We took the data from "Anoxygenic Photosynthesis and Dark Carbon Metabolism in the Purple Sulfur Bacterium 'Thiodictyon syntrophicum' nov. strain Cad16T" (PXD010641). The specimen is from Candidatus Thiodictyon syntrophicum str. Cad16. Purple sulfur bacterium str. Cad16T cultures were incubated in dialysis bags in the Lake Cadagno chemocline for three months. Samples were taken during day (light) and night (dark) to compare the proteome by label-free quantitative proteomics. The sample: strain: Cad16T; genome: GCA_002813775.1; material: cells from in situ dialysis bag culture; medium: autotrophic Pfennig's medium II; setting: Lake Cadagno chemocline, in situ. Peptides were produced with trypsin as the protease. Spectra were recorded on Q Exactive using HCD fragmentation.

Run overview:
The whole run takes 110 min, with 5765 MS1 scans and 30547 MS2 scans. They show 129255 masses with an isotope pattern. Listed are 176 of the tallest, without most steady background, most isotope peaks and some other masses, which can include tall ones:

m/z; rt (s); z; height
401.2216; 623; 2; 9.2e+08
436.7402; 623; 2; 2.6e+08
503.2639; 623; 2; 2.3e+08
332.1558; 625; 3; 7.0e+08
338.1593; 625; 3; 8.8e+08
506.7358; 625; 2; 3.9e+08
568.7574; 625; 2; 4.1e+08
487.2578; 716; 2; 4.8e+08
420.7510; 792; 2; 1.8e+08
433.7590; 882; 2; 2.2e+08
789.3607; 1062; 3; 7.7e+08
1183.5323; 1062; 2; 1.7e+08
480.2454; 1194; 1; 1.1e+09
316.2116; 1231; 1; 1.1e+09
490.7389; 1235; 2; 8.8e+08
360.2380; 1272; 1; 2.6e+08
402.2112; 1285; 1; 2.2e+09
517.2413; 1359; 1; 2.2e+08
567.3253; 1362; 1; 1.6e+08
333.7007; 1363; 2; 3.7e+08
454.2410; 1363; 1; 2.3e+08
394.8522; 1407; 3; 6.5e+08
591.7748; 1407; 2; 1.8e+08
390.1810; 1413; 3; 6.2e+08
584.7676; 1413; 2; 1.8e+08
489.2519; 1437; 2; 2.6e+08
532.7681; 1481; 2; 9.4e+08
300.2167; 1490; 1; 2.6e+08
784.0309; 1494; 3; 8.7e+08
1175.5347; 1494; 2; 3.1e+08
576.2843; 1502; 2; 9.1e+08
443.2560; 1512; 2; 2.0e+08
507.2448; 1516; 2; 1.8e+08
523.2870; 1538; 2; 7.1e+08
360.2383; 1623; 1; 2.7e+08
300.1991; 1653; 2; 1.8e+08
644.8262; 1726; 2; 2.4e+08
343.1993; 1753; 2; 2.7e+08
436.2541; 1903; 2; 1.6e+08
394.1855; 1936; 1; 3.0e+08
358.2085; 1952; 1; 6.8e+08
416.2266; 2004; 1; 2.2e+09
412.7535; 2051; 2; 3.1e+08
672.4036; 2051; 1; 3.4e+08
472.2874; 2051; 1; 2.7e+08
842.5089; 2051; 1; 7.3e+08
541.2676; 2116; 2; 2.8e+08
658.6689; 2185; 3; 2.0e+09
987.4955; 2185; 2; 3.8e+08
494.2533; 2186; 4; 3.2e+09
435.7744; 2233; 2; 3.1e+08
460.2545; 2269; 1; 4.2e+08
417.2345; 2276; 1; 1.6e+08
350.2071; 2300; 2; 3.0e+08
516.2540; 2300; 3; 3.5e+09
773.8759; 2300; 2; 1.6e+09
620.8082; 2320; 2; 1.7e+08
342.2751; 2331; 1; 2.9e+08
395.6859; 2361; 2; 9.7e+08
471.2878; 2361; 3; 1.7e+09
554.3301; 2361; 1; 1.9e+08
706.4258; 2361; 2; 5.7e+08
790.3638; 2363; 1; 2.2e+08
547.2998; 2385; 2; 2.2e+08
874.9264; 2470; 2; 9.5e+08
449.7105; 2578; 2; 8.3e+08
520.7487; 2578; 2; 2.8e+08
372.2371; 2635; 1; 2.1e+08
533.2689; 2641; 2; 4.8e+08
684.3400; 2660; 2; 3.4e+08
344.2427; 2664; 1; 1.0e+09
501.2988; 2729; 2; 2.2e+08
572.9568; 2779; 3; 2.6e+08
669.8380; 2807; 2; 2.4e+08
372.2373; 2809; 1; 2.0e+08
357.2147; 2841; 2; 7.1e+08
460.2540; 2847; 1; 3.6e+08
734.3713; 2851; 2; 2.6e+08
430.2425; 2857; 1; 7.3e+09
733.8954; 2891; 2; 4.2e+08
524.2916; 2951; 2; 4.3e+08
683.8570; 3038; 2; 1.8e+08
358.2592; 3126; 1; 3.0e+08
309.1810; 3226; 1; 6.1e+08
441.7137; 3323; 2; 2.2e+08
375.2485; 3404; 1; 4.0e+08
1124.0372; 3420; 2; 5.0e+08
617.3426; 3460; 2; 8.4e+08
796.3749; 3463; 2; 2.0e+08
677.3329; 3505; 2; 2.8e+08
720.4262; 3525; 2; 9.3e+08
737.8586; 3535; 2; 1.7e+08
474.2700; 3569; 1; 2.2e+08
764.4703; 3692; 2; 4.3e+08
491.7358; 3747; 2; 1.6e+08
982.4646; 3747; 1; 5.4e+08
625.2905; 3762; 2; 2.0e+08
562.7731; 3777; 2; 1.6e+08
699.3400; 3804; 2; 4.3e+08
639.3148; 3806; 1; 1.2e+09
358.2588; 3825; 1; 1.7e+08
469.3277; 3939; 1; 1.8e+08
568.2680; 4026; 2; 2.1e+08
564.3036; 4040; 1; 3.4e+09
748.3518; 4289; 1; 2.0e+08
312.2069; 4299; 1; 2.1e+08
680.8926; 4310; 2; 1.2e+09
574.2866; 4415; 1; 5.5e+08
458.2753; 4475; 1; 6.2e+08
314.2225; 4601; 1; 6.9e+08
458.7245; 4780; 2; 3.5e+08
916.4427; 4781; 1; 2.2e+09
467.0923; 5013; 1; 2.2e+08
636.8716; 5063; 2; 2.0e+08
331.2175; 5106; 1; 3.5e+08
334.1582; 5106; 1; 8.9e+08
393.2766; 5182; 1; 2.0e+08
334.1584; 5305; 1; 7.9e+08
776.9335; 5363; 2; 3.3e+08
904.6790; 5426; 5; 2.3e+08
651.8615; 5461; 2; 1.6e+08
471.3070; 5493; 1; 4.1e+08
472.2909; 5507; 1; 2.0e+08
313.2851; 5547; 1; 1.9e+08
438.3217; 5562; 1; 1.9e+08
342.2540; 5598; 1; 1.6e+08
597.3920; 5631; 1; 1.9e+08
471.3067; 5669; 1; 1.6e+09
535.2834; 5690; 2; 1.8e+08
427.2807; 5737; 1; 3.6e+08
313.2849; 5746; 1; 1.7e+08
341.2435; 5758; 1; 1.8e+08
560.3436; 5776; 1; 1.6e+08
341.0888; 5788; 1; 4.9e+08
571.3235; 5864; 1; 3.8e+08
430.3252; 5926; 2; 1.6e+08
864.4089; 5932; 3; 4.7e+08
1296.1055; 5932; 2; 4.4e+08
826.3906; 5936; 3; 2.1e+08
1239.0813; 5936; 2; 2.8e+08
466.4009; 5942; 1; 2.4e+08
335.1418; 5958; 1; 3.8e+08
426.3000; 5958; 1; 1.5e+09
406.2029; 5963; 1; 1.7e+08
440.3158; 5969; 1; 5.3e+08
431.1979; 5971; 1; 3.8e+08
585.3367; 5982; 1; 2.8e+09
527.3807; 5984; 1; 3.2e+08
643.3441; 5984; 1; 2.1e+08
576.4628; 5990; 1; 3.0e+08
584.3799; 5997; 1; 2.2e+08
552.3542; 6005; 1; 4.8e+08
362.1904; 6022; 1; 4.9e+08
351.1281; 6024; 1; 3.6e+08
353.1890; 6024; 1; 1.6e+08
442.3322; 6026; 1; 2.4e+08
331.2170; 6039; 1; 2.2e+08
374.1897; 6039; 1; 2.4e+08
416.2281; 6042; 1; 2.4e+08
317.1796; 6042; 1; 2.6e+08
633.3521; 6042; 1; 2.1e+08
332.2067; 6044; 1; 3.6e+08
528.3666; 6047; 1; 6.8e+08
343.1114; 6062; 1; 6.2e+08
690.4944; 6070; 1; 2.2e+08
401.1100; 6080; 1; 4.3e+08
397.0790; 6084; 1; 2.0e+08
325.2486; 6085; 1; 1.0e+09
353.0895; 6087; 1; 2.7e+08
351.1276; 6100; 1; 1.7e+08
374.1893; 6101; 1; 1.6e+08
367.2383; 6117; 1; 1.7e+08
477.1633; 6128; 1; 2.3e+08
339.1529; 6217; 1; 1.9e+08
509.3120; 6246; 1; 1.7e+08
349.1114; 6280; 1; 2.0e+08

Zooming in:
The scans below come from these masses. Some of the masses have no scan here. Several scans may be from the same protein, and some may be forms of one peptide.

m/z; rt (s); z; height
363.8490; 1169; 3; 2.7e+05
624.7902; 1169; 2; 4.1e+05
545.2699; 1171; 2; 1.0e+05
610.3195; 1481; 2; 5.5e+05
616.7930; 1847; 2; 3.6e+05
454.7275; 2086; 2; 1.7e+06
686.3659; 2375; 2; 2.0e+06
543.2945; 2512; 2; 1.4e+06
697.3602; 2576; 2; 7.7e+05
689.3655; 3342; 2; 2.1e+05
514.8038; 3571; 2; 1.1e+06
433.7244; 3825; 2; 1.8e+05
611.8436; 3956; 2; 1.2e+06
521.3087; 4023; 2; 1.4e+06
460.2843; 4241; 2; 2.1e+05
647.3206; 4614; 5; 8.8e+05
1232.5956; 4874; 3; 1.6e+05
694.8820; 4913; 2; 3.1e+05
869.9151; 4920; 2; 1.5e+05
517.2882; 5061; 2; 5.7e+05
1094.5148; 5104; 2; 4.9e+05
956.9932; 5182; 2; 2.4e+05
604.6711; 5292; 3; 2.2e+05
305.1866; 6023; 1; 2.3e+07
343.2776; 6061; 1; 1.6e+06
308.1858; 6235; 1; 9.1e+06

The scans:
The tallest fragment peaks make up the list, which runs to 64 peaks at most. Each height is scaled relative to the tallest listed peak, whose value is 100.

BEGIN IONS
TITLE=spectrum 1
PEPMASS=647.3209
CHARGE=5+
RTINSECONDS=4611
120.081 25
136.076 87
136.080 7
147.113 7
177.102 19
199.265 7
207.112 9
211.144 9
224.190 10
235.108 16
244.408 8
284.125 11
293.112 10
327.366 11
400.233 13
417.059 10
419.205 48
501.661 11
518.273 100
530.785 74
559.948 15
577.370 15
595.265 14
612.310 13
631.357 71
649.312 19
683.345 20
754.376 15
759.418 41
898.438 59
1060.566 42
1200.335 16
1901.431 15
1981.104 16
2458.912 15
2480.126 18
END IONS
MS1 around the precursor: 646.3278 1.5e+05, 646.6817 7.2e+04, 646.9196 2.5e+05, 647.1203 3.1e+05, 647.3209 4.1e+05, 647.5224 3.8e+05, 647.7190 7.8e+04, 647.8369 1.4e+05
Peptide matches:
  RFDVLQNPADPGHFVLYEAYGSAADAAAHK selected as M+2, probability 0.90
Ion assignments: 147.113 [y1]; 612.310 [y6]; 683.345 [y7]; 898.438 [y10]; 419.205 [b3]; 518.273 [b4]; 631.357 [b5]; 759.418 [b6]; 207.112 [internal-AY-CO]; 235.108 [internal-AY]; 284.125 [internal-PAD]; 293.112 [internal-YE]; 120.081 [immonium F]; 136.076 [immonium Y]

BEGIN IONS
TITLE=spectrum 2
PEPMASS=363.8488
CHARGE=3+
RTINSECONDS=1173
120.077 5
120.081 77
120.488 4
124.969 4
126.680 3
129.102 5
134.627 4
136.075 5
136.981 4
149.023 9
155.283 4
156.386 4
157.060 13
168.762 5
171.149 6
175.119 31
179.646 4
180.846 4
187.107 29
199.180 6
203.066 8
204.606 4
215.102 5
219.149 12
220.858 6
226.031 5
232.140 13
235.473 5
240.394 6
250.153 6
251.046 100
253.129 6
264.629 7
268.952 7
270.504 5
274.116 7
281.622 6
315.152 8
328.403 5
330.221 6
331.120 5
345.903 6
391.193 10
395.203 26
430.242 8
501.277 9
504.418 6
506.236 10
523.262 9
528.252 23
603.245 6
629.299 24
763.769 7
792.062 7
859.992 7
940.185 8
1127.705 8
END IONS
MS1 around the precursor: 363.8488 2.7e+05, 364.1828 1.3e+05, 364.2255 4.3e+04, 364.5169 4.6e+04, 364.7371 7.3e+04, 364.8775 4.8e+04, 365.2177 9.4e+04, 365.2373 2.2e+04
Peptide matches:
  FVDVTHSER, probability 0.98
Ion assignments: 175.119 [y1]; 391.193 [y3]; 528.252 [y4]; 264.629 [y4^2+]; 629.299 [y5]; 315.152 [y5^2+]; 219.149 [a2]; 120.081 [immonium F]

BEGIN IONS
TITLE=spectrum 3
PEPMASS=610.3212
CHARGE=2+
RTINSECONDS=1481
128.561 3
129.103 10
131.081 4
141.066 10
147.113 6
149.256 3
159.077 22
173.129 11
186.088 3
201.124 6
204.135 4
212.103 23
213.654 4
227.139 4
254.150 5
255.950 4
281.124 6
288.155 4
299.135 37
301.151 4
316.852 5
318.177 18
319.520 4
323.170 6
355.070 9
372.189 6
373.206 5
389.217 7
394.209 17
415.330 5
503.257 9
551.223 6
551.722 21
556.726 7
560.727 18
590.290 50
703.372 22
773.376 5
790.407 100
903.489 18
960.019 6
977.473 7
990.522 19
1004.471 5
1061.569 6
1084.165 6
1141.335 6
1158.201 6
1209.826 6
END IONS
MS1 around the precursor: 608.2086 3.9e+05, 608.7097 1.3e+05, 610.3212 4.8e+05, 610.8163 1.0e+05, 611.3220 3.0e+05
Peptide matches:
  GTASISISNANGK, probability 0.90
Ion assignments: 147.113 [y1]; 204.135 [y2]; 318.177 [y3]; 389.217 [y4]; 503.257 [y5]; 590.290 [y6]; 703.372 [y7]; 790.407 [y8]; 903.489 [y9]; 990.522 [y10]; 1061.569 [y11]; 159.077 [b2]; 129.103 [y1-H2O]; 301.151 [y3-NH3]; 372.189 [y4-NH3]; 773.376 [y8-NH3]; 141.066 [b2-H2O]; 212.103 [b3-H2O]; 299.135 [b4-H2O]; 131.081 [a2]; 173.129 [internal-SI-CO]; 186.088 [internal-NA]; 201.124 [internal-SI]; 288.155 [internal-SIS]; 373.206 [internal-TASI]

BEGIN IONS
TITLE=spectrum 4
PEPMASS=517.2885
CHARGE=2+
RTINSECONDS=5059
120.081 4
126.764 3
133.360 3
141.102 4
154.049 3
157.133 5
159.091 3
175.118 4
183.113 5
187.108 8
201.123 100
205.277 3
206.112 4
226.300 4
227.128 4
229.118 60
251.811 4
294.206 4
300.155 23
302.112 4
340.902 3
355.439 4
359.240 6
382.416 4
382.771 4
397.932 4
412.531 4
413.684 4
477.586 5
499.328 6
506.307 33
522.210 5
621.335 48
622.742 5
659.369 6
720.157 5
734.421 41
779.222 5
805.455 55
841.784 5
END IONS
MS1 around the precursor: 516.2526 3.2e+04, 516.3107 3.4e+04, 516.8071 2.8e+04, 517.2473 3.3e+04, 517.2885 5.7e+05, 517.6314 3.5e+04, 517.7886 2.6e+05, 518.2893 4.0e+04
Peptide matches:
  DLALDFIAR, probability 0.99
Ion assignments: 175.118 [y1]; 359.240 [y3]; 506.307 [y4]; 621.335 [y5]; 734.421 [y6]; 805.455 [y7]; 229.118 [b2]; 300.155 [b3]; 201.123 [a2]; 120.081 [immonium F]

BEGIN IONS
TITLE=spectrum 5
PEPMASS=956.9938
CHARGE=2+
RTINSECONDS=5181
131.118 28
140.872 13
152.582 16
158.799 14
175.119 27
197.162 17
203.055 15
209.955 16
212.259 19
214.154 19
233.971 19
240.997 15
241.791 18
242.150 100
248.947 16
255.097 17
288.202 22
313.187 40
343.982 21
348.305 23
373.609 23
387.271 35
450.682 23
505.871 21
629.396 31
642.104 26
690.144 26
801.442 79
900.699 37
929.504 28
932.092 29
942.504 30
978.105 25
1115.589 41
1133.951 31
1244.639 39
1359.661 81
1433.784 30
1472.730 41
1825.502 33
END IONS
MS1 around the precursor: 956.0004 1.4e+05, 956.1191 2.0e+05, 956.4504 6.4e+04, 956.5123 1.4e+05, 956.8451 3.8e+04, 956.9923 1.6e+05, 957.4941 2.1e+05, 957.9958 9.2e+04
Peptide matches:
  LQAQLDEWQGDLEVLR, probability 0.99
Ion assignments: 175.119 [y1]; 288.202 [y2]; 387.271 [y3]; 629.396 [y5]; 801.442 [y7]; 929.504 [y8]; 1115.589 [y9]; 1359.661 [y11]; 1472.730 [y12]; 242.150 [b2]; 313.187 [b3]; 214.154 [a2]

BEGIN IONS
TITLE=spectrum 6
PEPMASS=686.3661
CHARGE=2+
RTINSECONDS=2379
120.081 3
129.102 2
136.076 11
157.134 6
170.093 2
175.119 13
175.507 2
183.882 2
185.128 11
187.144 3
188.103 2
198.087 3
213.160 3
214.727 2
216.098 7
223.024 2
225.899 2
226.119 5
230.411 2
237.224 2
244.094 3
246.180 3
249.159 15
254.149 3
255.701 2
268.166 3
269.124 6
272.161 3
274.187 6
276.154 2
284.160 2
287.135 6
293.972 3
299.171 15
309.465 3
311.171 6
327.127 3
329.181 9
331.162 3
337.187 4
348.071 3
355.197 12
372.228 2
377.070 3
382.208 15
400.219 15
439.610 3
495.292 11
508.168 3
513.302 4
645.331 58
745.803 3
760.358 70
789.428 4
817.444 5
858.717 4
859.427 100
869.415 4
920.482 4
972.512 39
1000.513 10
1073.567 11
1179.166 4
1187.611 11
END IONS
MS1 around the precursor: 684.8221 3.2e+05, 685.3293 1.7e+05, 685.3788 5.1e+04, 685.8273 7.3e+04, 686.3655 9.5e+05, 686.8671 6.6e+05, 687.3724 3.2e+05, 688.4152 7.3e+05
Peptide matches:
  LANTLVDGGQEVR, probability 0.99
Ion assignments: 175.119 [y1]; 274.187 [y2]; 645.331 [y6]; 760.358 [y7]; 859.427 [y8]; 972.512 [y9]; 1073.567 [y10]; 1187.611 [y11]; 185.128 [b2]; 299.171 [b3]; 400.219 [b4]; 513.302 [b5]; 382.208 [b4-H2O]; 495.292 [b5-H2O]; 157.134 [a2]; 188.103 [internal-NT-CO]; 198.087 [internal-NT-H2O]; 213.160 [internal-LV]; 216.098 [internal-NT]; 269.124 [internal-ANT-H2O]; 287.135 [internal-ANT]; 311.171 [internal-NTL-H2O]; 329.181 [internal-NTL]

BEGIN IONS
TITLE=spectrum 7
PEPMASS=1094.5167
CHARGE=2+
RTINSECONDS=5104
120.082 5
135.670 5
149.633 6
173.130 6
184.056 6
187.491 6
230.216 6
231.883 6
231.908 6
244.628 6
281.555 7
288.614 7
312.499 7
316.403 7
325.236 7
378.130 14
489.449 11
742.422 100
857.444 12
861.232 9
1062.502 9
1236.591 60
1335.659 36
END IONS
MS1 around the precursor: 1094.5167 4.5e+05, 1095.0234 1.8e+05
Peptide matches:
  VTFDDFQVSEYDPSGNLVR, probability 0.60
Ion assignments: 742.422 [y7]; 857.444 [y8]; 1236.591 [y11]; 1335.659 [y12]; 173.130 [a2]; 378.130 [internal-FDD]; 120.082 [immonium F]

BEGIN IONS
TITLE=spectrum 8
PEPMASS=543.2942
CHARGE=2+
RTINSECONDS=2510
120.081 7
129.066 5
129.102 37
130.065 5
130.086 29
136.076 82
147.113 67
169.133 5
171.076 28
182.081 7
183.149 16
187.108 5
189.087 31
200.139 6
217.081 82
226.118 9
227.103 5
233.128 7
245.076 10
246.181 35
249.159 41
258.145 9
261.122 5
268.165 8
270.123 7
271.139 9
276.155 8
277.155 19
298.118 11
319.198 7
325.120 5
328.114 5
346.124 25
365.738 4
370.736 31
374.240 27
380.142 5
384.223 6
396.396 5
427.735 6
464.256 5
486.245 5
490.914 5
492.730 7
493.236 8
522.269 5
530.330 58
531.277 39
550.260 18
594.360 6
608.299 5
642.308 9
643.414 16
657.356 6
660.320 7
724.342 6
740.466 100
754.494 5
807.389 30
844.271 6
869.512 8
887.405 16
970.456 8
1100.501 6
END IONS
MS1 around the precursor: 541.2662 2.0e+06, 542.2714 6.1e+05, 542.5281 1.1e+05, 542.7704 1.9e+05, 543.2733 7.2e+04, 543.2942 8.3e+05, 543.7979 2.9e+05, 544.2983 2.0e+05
Peptide matches:
  TDEPIGVNIK, probability 0.99
Ion assignments: 147.113 [y1]; 374.240 [y3]; 530.330 [y5]; 643.414 [y6]; 740.466 [y7]; 370.736 [y7^2+]; 869.512 [y8]; 217.081 [b2]; 346.124 [b3]; 129.102 [y1-H2O]; 130.086 [y1-NH3]; 328.114 [b3-H2O]; 189.087 [a2]; 227.103 [internal-EP]; 245.076 [internal-DE]; 268.165 [internal-PIG]; 271.139 [internal-GVN]; 384.223 [internal-IGVN]; 594.360 [internal-PIGVNI]

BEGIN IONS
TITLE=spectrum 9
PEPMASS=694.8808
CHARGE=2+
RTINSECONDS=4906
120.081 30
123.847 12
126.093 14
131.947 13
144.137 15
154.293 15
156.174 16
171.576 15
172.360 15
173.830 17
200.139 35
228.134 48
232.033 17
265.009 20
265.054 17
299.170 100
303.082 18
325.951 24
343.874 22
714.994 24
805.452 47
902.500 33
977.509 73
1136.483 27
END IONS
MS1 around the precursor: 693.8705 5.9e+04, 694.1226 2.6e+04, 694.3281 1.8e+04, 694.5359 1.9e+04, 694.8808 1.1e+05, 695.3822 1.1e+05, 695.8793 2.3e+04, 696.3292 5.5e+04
Peptide matches:
  NLALGDLPSVSFR, probability 0.75
Ion assignments: 805.452 [y7]; 977.509 [y9]; 228.134 [b2]; 299.170 [b3]; 200.139 [a2]; 120.081 [immonium F]

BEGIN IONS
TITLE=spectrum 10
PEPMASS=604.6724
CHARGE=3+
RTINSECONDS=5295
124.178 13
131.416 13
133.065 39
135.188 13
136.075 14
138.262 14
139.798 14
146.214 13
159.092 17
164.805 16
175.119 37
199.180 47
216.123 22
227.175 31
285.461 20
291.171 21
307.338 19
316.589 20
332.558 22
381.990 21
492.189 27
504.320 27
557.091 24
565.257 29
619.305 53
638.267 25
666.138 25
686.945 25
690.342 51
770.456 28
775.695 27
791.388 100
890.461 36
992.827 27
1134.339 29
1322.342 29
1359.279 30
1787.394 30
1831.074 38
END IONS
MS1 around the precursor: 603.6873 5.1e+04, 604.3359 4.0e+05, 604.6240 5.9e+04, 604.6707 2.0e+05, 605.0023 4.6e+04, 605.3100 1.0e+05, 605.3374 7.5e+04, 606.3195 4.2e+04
Peptide matches:
  LLVDPLGAAAVTATEVDR selected as M+1, probability 0.90
Ion assignments: 175.119 [y1]; 619.305 [y5]; 690.342 [y6]; 791.388 [y7]; 890.461 [y8]; 227.175 [b2]; 199.180 [a2]

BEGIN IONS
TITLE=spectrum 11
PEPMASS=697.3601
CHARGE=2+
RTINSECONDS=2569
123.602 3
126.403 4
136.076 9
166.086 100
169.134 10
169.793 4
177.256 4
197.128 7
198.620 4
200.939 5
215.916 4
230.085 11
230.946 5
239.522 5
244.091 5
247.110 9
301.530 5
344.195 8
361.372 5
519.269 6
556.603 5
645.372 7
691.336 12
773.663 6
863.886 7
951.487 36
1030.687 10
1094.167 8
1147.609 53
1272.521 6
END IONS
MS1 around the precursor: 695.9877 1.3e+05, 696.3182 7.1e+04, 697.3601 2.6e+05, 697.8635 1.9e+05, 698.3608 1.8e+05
Peptide matches:
  VM(ox)PVFIANTNSGK, probability 0.90
Ion assignments: 691.336 [y7]; 951.487 [y9]; 1147.609 [y11]; 247.110 [b2]; 344.195 [internal-PVF]

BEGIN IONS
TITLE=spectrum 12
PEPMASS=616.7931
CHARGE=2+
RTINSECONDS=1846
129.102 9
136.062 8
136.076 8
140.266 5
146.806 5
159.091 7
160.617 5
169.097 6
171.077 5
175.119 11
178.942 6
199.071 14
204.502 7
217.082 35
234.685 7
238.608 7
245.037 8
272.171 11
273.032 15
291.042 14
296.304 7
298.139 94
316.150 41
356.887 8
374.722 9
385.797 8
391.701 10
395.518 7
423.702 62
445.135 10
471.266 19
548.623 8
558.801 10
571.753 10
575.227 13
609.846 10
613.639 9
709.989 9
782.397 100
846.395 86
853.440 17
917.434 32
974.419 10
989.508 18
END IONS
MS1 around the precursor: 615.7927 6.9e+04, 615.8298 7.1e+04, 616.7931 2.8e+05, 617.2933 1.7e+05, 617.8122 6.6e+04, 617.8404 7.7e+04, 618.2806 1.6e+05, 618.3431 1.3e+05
Peptide matches:
  DTVAPMM(ox)AQPR, probability 0.50
  DTVAPM(ox)MAQPR, probability 0.45
The peaks do not settle the modification site.
Ion assignments, assuming the first: 175.119 [y1]; 272.171 [y2]; 471.266 [y4]; 846.395 [y7]; 423.702 [y7^2+]; 917.434 [y8]; 217.082 [b2]; 316.150 [b3]; 782.397 [y7-CH4SO]; 391.701 [y7-CH4SO^2+]; 853.440 [y8-CH4SO]; 199.071 [b2-H2O]; 298.139 [b3-H2O]; 169.097 [internal-AP]; 575.227 [internal-PMM(ox)AQ]

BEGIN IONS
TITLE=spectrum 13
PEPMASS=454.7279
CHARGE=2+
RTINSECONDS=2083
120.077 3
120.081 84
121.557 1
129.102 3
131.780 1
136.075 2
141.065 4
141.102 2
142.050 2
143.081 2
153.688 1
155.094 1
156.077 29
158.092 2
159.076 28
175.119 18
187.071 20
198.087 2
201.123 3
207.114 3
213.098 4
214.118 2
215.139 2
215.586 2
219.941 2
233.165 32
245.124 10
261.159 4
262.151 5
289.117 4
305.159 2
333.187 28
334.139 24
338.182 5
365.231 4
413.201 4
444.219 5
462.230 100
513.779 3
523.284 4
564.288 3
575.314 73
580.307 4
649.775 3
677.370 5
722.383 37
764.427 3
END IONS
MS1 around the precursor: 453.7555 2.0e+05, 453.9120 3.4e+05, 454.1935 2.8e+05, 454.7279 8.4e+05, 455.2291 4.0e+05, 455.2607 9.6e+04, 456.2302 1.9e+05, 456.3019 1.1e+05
Peptide matches:
  DAFIEASR, probability 0.99
Ion assignments: 175.119 [y1]; 262.151 [y2]; 333.187 [y3]; 462.230 [y4]; 575.314 [y5]; 722.383 [y6]; 187.071 [b2]; 334.139 [b3]; 158.092 [y1-NH3]; 245.124 [y2-NH3]; 444.219 [y4-H2O]; 159.076 [a2]; 233.165 [internal-FI-CO]; 261.159 [internal-FI]; 120.081 [immonium F]

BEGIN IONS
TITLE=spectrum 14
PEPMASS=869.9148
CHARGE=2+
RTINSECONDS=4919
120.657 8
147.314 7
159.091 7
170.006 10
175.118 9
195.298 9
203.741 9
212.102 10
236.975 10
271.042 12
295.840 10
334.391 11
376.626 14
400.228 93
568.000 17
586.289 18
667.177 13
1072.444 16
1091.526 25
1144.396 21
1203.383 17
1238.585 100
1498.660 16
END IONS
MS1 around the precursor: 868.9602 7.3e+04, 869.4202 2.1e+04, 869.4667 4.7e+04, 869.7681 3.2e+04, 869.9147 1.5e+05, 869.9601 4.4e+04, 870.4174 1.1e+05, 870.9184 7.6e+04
Peptide matches:
  GDGATVFGYWVADPQR, probability 0.90
Ion assignments: 175.118 [y1]; 400.228 [y3]; 586.289 [y5]; 1091.526 [y9]; 1238.585 [y10]; 159.091 [immonium W]

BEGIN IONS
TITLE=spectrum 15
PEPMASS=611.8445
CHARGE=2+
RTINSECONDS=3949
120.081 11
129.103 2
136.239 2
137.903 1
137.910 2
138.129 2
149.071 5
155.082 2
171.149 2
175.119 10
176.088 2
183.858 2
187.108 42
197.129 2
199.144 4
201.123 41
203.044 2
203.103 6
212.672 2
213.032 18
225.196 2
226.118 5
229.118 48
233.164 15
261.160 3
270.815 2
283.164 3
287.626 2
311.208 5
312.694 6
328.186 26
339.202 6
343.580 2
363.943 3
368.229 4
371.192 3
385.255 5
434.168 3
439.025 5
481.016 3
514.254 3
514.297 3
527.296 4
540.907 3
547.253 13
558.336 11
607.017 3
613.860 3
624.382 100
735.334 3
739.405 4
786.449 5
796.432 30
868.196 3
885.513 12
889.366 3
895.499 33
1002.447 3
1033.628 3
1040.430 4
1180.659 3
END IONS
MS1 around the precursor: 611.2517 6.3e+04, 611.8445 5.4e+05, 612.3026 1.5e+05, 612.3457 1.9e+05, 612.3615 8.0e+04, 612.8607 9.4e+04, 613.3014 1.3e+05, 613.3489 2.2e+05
Peptide matches:
  DLVVGDPAAPLR, probability 0.99
Ion assignments: 175.119 [y1]; 385.255 [y3]; 624.382 [y6]; 312.694 [y6^2+]; 739.405 [y7]; 796.432 [y8]; 895.499 [y9]; 229.118 [b2]; 328.186 [b3]; 368.229 [y3-NH3]; 201.123 [a2]; 171.149 [internal-VV-CO]; 199.144 [internal-VV]; 371.192 [internal-VVGD]

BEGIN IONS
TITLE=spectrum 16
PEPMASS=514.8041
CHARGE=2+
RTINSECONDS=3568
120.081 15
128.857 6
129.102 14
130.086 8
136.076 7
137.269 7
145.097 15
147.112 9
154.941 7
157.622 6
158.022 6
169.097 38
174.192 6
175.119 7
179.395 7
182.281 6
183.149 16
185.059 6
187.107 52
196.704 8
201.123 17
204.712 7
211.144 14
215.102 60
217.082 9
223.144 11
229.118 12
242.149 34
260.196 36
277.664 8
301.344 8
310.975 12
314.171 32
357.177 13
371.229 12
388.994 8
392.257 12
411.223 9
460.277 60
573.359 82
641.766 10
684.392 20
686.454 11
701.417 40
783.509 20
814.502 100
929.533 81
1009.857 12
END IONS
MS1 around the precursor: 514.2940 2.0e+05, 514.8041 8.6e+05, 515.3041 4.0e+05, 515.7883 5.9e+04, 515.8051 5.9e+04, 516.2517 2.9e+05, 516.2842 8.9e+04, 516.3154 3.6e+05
Peptide matches:
  VDLQIAELK, probability 0.99
Ion assignments: 147.112 [y1]; 260.196 [y2]; 460.277 [y4]; 573.359 [y5]; 701.417 [y6]; 814.502 [y7]; 929.533 [y8]; 215.102 [b2]; 129.102 [y1-H2O]; 130.086 [y1-NH3]; 371.229 [y3-H2O]; 684.392 [y6-NH3]; 187.107 [a2]; 201.123 [internal-DL-CO]; 229.118 [internal-DL]; 242.149 [internal-LQ]; 314.171 [internal-IAE]; 357.177 [internal-DLQ]

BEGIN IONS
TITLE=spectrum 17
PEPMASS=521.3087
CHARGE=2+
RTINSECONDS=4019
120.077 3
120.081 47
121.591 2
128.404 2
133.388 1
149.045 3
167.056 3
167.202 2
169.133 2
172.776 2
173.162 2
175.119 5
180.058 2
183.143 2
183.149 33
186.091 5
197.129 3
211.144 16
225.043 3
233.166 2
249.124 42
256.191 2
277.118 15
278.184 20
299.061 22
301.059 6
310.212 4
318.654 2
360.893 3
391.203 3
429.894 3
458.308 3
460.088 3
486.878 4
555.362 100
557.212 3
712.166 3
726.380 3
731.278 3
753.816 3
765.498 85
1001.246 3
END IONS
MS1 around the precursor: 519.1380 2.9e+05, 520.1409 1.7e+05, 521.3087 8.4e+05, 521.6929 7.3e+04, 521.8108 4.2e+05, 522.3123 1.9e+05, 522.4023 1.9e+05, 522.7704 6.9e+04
Peptide matches:
  FEPLPVLAR, probability 0.95
Ion assignments: 175.119 [y1]; 458.308 [y4]; 555.362 [y5]; 278.184 [y5^2+]; 765.498 [y7]; 277.118 [b2]; 249.124 [a2]; 169.133 [internal-PV-CO]; 183.149 [internal-PL-CO]; 197.129 [internal-PV]; 211.144 [internal-PL]; 310.212 [internal-LPV]; 120.081 [immonium F]

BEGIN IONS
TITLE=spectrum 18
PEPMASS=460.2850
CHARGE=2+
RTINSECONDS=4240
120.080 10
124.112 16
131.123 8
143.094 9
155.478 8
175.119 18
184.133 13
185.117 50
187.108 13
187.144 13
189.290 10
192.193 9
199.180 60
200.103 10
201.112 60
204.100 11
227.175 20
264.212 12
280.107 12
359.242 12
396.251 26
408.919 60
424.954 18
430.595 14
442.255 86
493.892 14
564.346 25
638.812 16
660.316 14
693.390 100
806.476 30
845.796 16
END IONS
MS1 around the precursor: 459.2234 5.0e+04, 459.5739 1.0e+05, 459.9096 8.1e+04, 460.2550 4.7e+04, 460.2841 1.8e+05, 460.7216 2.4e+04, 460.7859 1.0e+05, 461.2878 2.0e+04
Peptide matches:
  LLEYLLR, probability 0.95
Ion assignments: 175.119 [y1]; 564.346 [y4]; 693.390 [y5]; 806.476 [y6]; 227.175 [b2]; 199.180 [a2]

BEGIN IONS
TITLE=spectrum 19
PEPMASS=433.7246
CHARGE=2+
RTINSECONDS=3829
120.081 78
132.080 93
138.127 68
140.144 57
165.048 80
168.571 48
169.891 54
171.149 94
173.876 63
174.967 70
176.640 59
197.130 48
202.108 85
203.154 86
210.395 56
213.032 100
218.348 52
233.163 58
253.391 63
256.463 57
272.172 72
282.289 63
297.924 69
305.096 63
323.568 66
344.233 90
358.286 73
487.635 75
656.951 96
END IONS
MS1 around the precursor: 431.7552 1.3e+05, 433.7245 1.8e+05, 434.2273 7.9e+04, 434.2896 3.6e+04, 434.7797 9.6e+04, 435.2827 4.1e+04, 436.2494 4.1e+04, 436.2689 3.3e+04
Peptide matches: unassigned

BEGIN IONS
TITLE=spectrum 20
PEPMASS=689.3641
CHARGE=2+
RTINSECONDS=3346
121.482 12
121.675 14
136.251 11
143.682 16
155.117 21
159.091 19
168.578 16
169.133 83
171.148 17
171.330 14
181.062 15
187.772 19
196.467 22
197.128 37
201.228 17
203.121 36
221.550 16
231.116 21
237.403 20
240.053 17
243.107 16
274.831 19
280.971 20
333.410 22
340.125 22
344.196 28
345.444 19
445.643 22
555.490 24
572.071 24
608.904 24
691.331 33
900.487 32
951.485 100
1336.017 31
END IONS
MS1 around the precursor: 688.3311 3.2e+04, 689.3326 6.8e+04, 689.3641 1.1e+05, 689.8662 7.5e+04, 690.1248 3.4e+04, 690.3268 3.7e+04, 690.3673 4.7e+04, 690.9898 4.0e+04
Compared with scan 11, the neutral mass is about 15.99 Da lighter. Shared peaks include scan 11's y7 and y9. Moved by the same mass: scan 11's b2 to 231.116.
Peptide matches:
  VMPVFIANTNSGK, probability 0.90
Ion assignments: 691.331 [y7]; 951.485 [y9]; 231.116 [b2]; 203.121 [a2]; 344.196 [internal-PVF]

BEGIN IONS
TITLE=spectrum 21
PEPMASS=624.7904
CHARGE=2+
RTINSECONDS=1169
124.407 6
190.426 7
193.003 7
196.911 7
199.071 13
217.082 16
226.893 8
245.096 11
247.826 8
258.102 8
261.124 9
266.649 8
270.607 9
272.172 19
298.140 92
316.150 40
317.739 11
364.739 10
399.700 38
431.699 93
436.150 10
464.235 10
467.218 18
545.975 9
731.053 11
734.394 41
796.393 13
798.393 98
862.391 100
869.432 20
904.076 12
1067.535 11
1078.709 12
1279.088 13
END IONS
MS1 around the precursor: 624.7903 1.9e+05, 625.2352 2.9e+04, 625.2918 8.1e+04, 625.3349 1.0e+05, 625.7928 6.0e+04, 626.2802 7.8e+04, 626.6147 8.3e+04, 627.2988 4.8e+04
Peptide matches:
  DTVAPM(ox)M(ox)AQPR, probability 0.90
Ion assignments: 272.172 [y2]; 862.391 [y7]; 431.699 [y7^2+]; 467.218 [y8^2+]; 217.082 [b2]; 316.150 [b3]; 798.393 [y7-CH4SO]; 399.700 [y7-CH4SO^2+]; 869.432 [y8-CH4SO]; 199.071 [b2-H2O]; 298.140 [b3-H2O]; 245.096 [internal-PM(ox)]

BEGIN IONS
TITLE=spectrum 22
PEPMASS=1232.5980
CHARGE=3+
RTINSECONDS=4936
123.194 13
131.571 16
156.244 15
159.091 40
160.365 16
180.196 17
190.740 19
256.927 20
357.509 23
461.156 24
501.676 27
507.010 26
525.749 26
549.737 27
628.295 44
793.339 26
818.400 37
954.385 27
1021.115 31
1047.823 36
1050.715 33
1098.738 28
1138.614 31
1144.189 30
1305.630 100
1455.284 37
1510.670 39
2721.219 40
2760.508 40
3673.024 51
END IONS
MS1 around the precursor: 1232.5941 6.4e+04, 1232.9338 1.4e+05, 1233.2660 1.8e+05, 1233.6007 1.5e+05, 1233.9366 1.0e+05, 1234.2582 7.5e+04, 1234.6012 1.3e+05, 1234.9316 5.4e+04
Peptide matches: no peptide assigned

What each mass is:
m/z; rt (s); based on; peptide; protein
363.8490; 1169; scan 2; FVDVTHSER; Methyltransferase type 11 (A0A2K8UGV3)
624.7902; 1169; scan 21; DTVAPM(ox)M(ox)AQPR; Antibiotic biosynthesis monooxygenase (A0A2K8UDI2)
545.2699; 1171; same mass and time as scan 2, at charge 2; FVDVTHSER; Methyltransferase type 11 (A0A2K8UGV3)
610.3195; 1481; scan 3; GTASISISNANGK; Glycoside hydrolase family 5 domain-containing protein (A0A2K8U219)
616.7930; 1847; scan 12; DTVAPMM(ox)AQPR (site uncertain); Antibiotic biosynthesis monooxygenase (A0A2K8UDI2)
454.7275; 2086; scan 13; DAFIEASR; Antibiotic biosynthesis monooxygenase (A0A2K8UDI2)
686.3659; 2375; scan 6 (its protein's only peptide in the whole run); LANTLVDGGQEVR; Sulfur reduction protein DsrE (A0A2K8U6N8) (rests on one peptide)
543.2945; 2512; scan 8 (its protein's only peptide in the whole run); TDEPIGVNIK; Cell division protein ZapA (A0A2K8U3P9) (rests on one peptide)
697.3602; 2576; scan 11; VM(ox)PVFIANTNSGK; Glycoside hydrolase family 5 domain-containing protein (A0A2K8U219)
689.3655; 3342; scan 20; VMPVFIANTNSGK; Glycoside hydrolase family 5 domain-containing protein (A0A2K8U219)
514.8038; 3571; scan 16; VDLQIAELK; Coiled coil domain-containing protein (A0A2K8UEN4)
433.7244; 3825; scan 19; no label; -
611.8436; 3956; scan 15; DLVVGDPAAPLR; Glycoside hydrolase family 5 domain-containing protein (A0A2K8U219)
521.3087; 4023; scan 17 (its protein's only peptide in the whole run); FEPLPVLAR; Coenzyme F420 hydrogenase (A0A2K8UKA0) (rests on one peptide)
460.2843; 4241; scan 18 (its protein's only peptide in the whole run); LLEYLLR; DNA-binding response regulator (A0A2K8UGG8) (rests on one peptide)
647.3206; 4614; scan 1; RFDVLQNPADPGHFVLYEAYGSAADAAAHK selected as M+2; Antibiotic biosynthesis monooxygenase (A0A2K8UDI2)
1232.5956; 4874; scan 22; no label; -
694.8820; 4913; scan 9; NLALGDLPSVSFR (uncertain); Methyltransferase type 11 (A0A2K8UGV3), if the peptide is right
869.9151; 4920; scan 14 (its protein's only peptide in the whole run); GDGATVFGYWVADPQR; Glucose-1-phosphate thymidylyltransferase (A0A2K8U564) (rests on one peptide)
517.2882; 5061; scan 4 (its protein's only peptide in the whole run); DLALDFIAR; cysteine-S-conjugate beta-lyase (A0A2K8U7X0) (rests on one peptide)
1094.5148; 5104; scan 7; VTFDDFQVSEYDPSGNLVR (uncertain); Glycoside hydrolase family 5 domain-containing protein (A0A2K8U219), if the peptide is right
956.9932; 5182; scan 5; LQAQLDEWQGDLEVLR; Coiled coil domain-containing protein (A0A2K8UEN4)
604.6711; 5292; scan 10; LLVDPLGAAAVTATEVDR selected as M+1; Methyltransferase type 11 (A0A2K8UGV3)
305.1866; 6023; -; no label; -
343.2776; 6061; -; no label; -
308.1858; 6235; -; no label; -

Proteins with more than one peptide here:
- Scans 1, 12, 13 and 21: 3 peptides of Antibiotic biosynthesis monooxygenase (THSYN_23115, A0A2K8UDI2, Candidatus Thiodictyon). These scans cover residues 16-23, 37-66 and 76-86 of its 98 residues.
- Scans 2 and 10: 2 peptides of Methyltransferase type 11 (THSYN_12185, A0A2K8UGV3, Candidatus Thiodictyon). These scans cover residues 42-59 and 190-198 of its 242 residues. Scan 9 may belong here too.
- Scans 3, 11, 15 and 20: 3 peptides of Glycoside hydrolase family 5 domain-containing protein (THSYN_00710, A0A2K8U219, Candidatus Thiodictyon). These scans cover residues 191-202, 471-483 and 553-565 of its 873 residues. Scan 7 may belong here too.
- Scans 5 and 16: 2 peptides of Coiled coil domain-containing protein (THSYN_25350, A0A2K8UEN4, Candidatus Thiodictyon). These scans cover residues 11-26 and 40-48 of its 99 residues.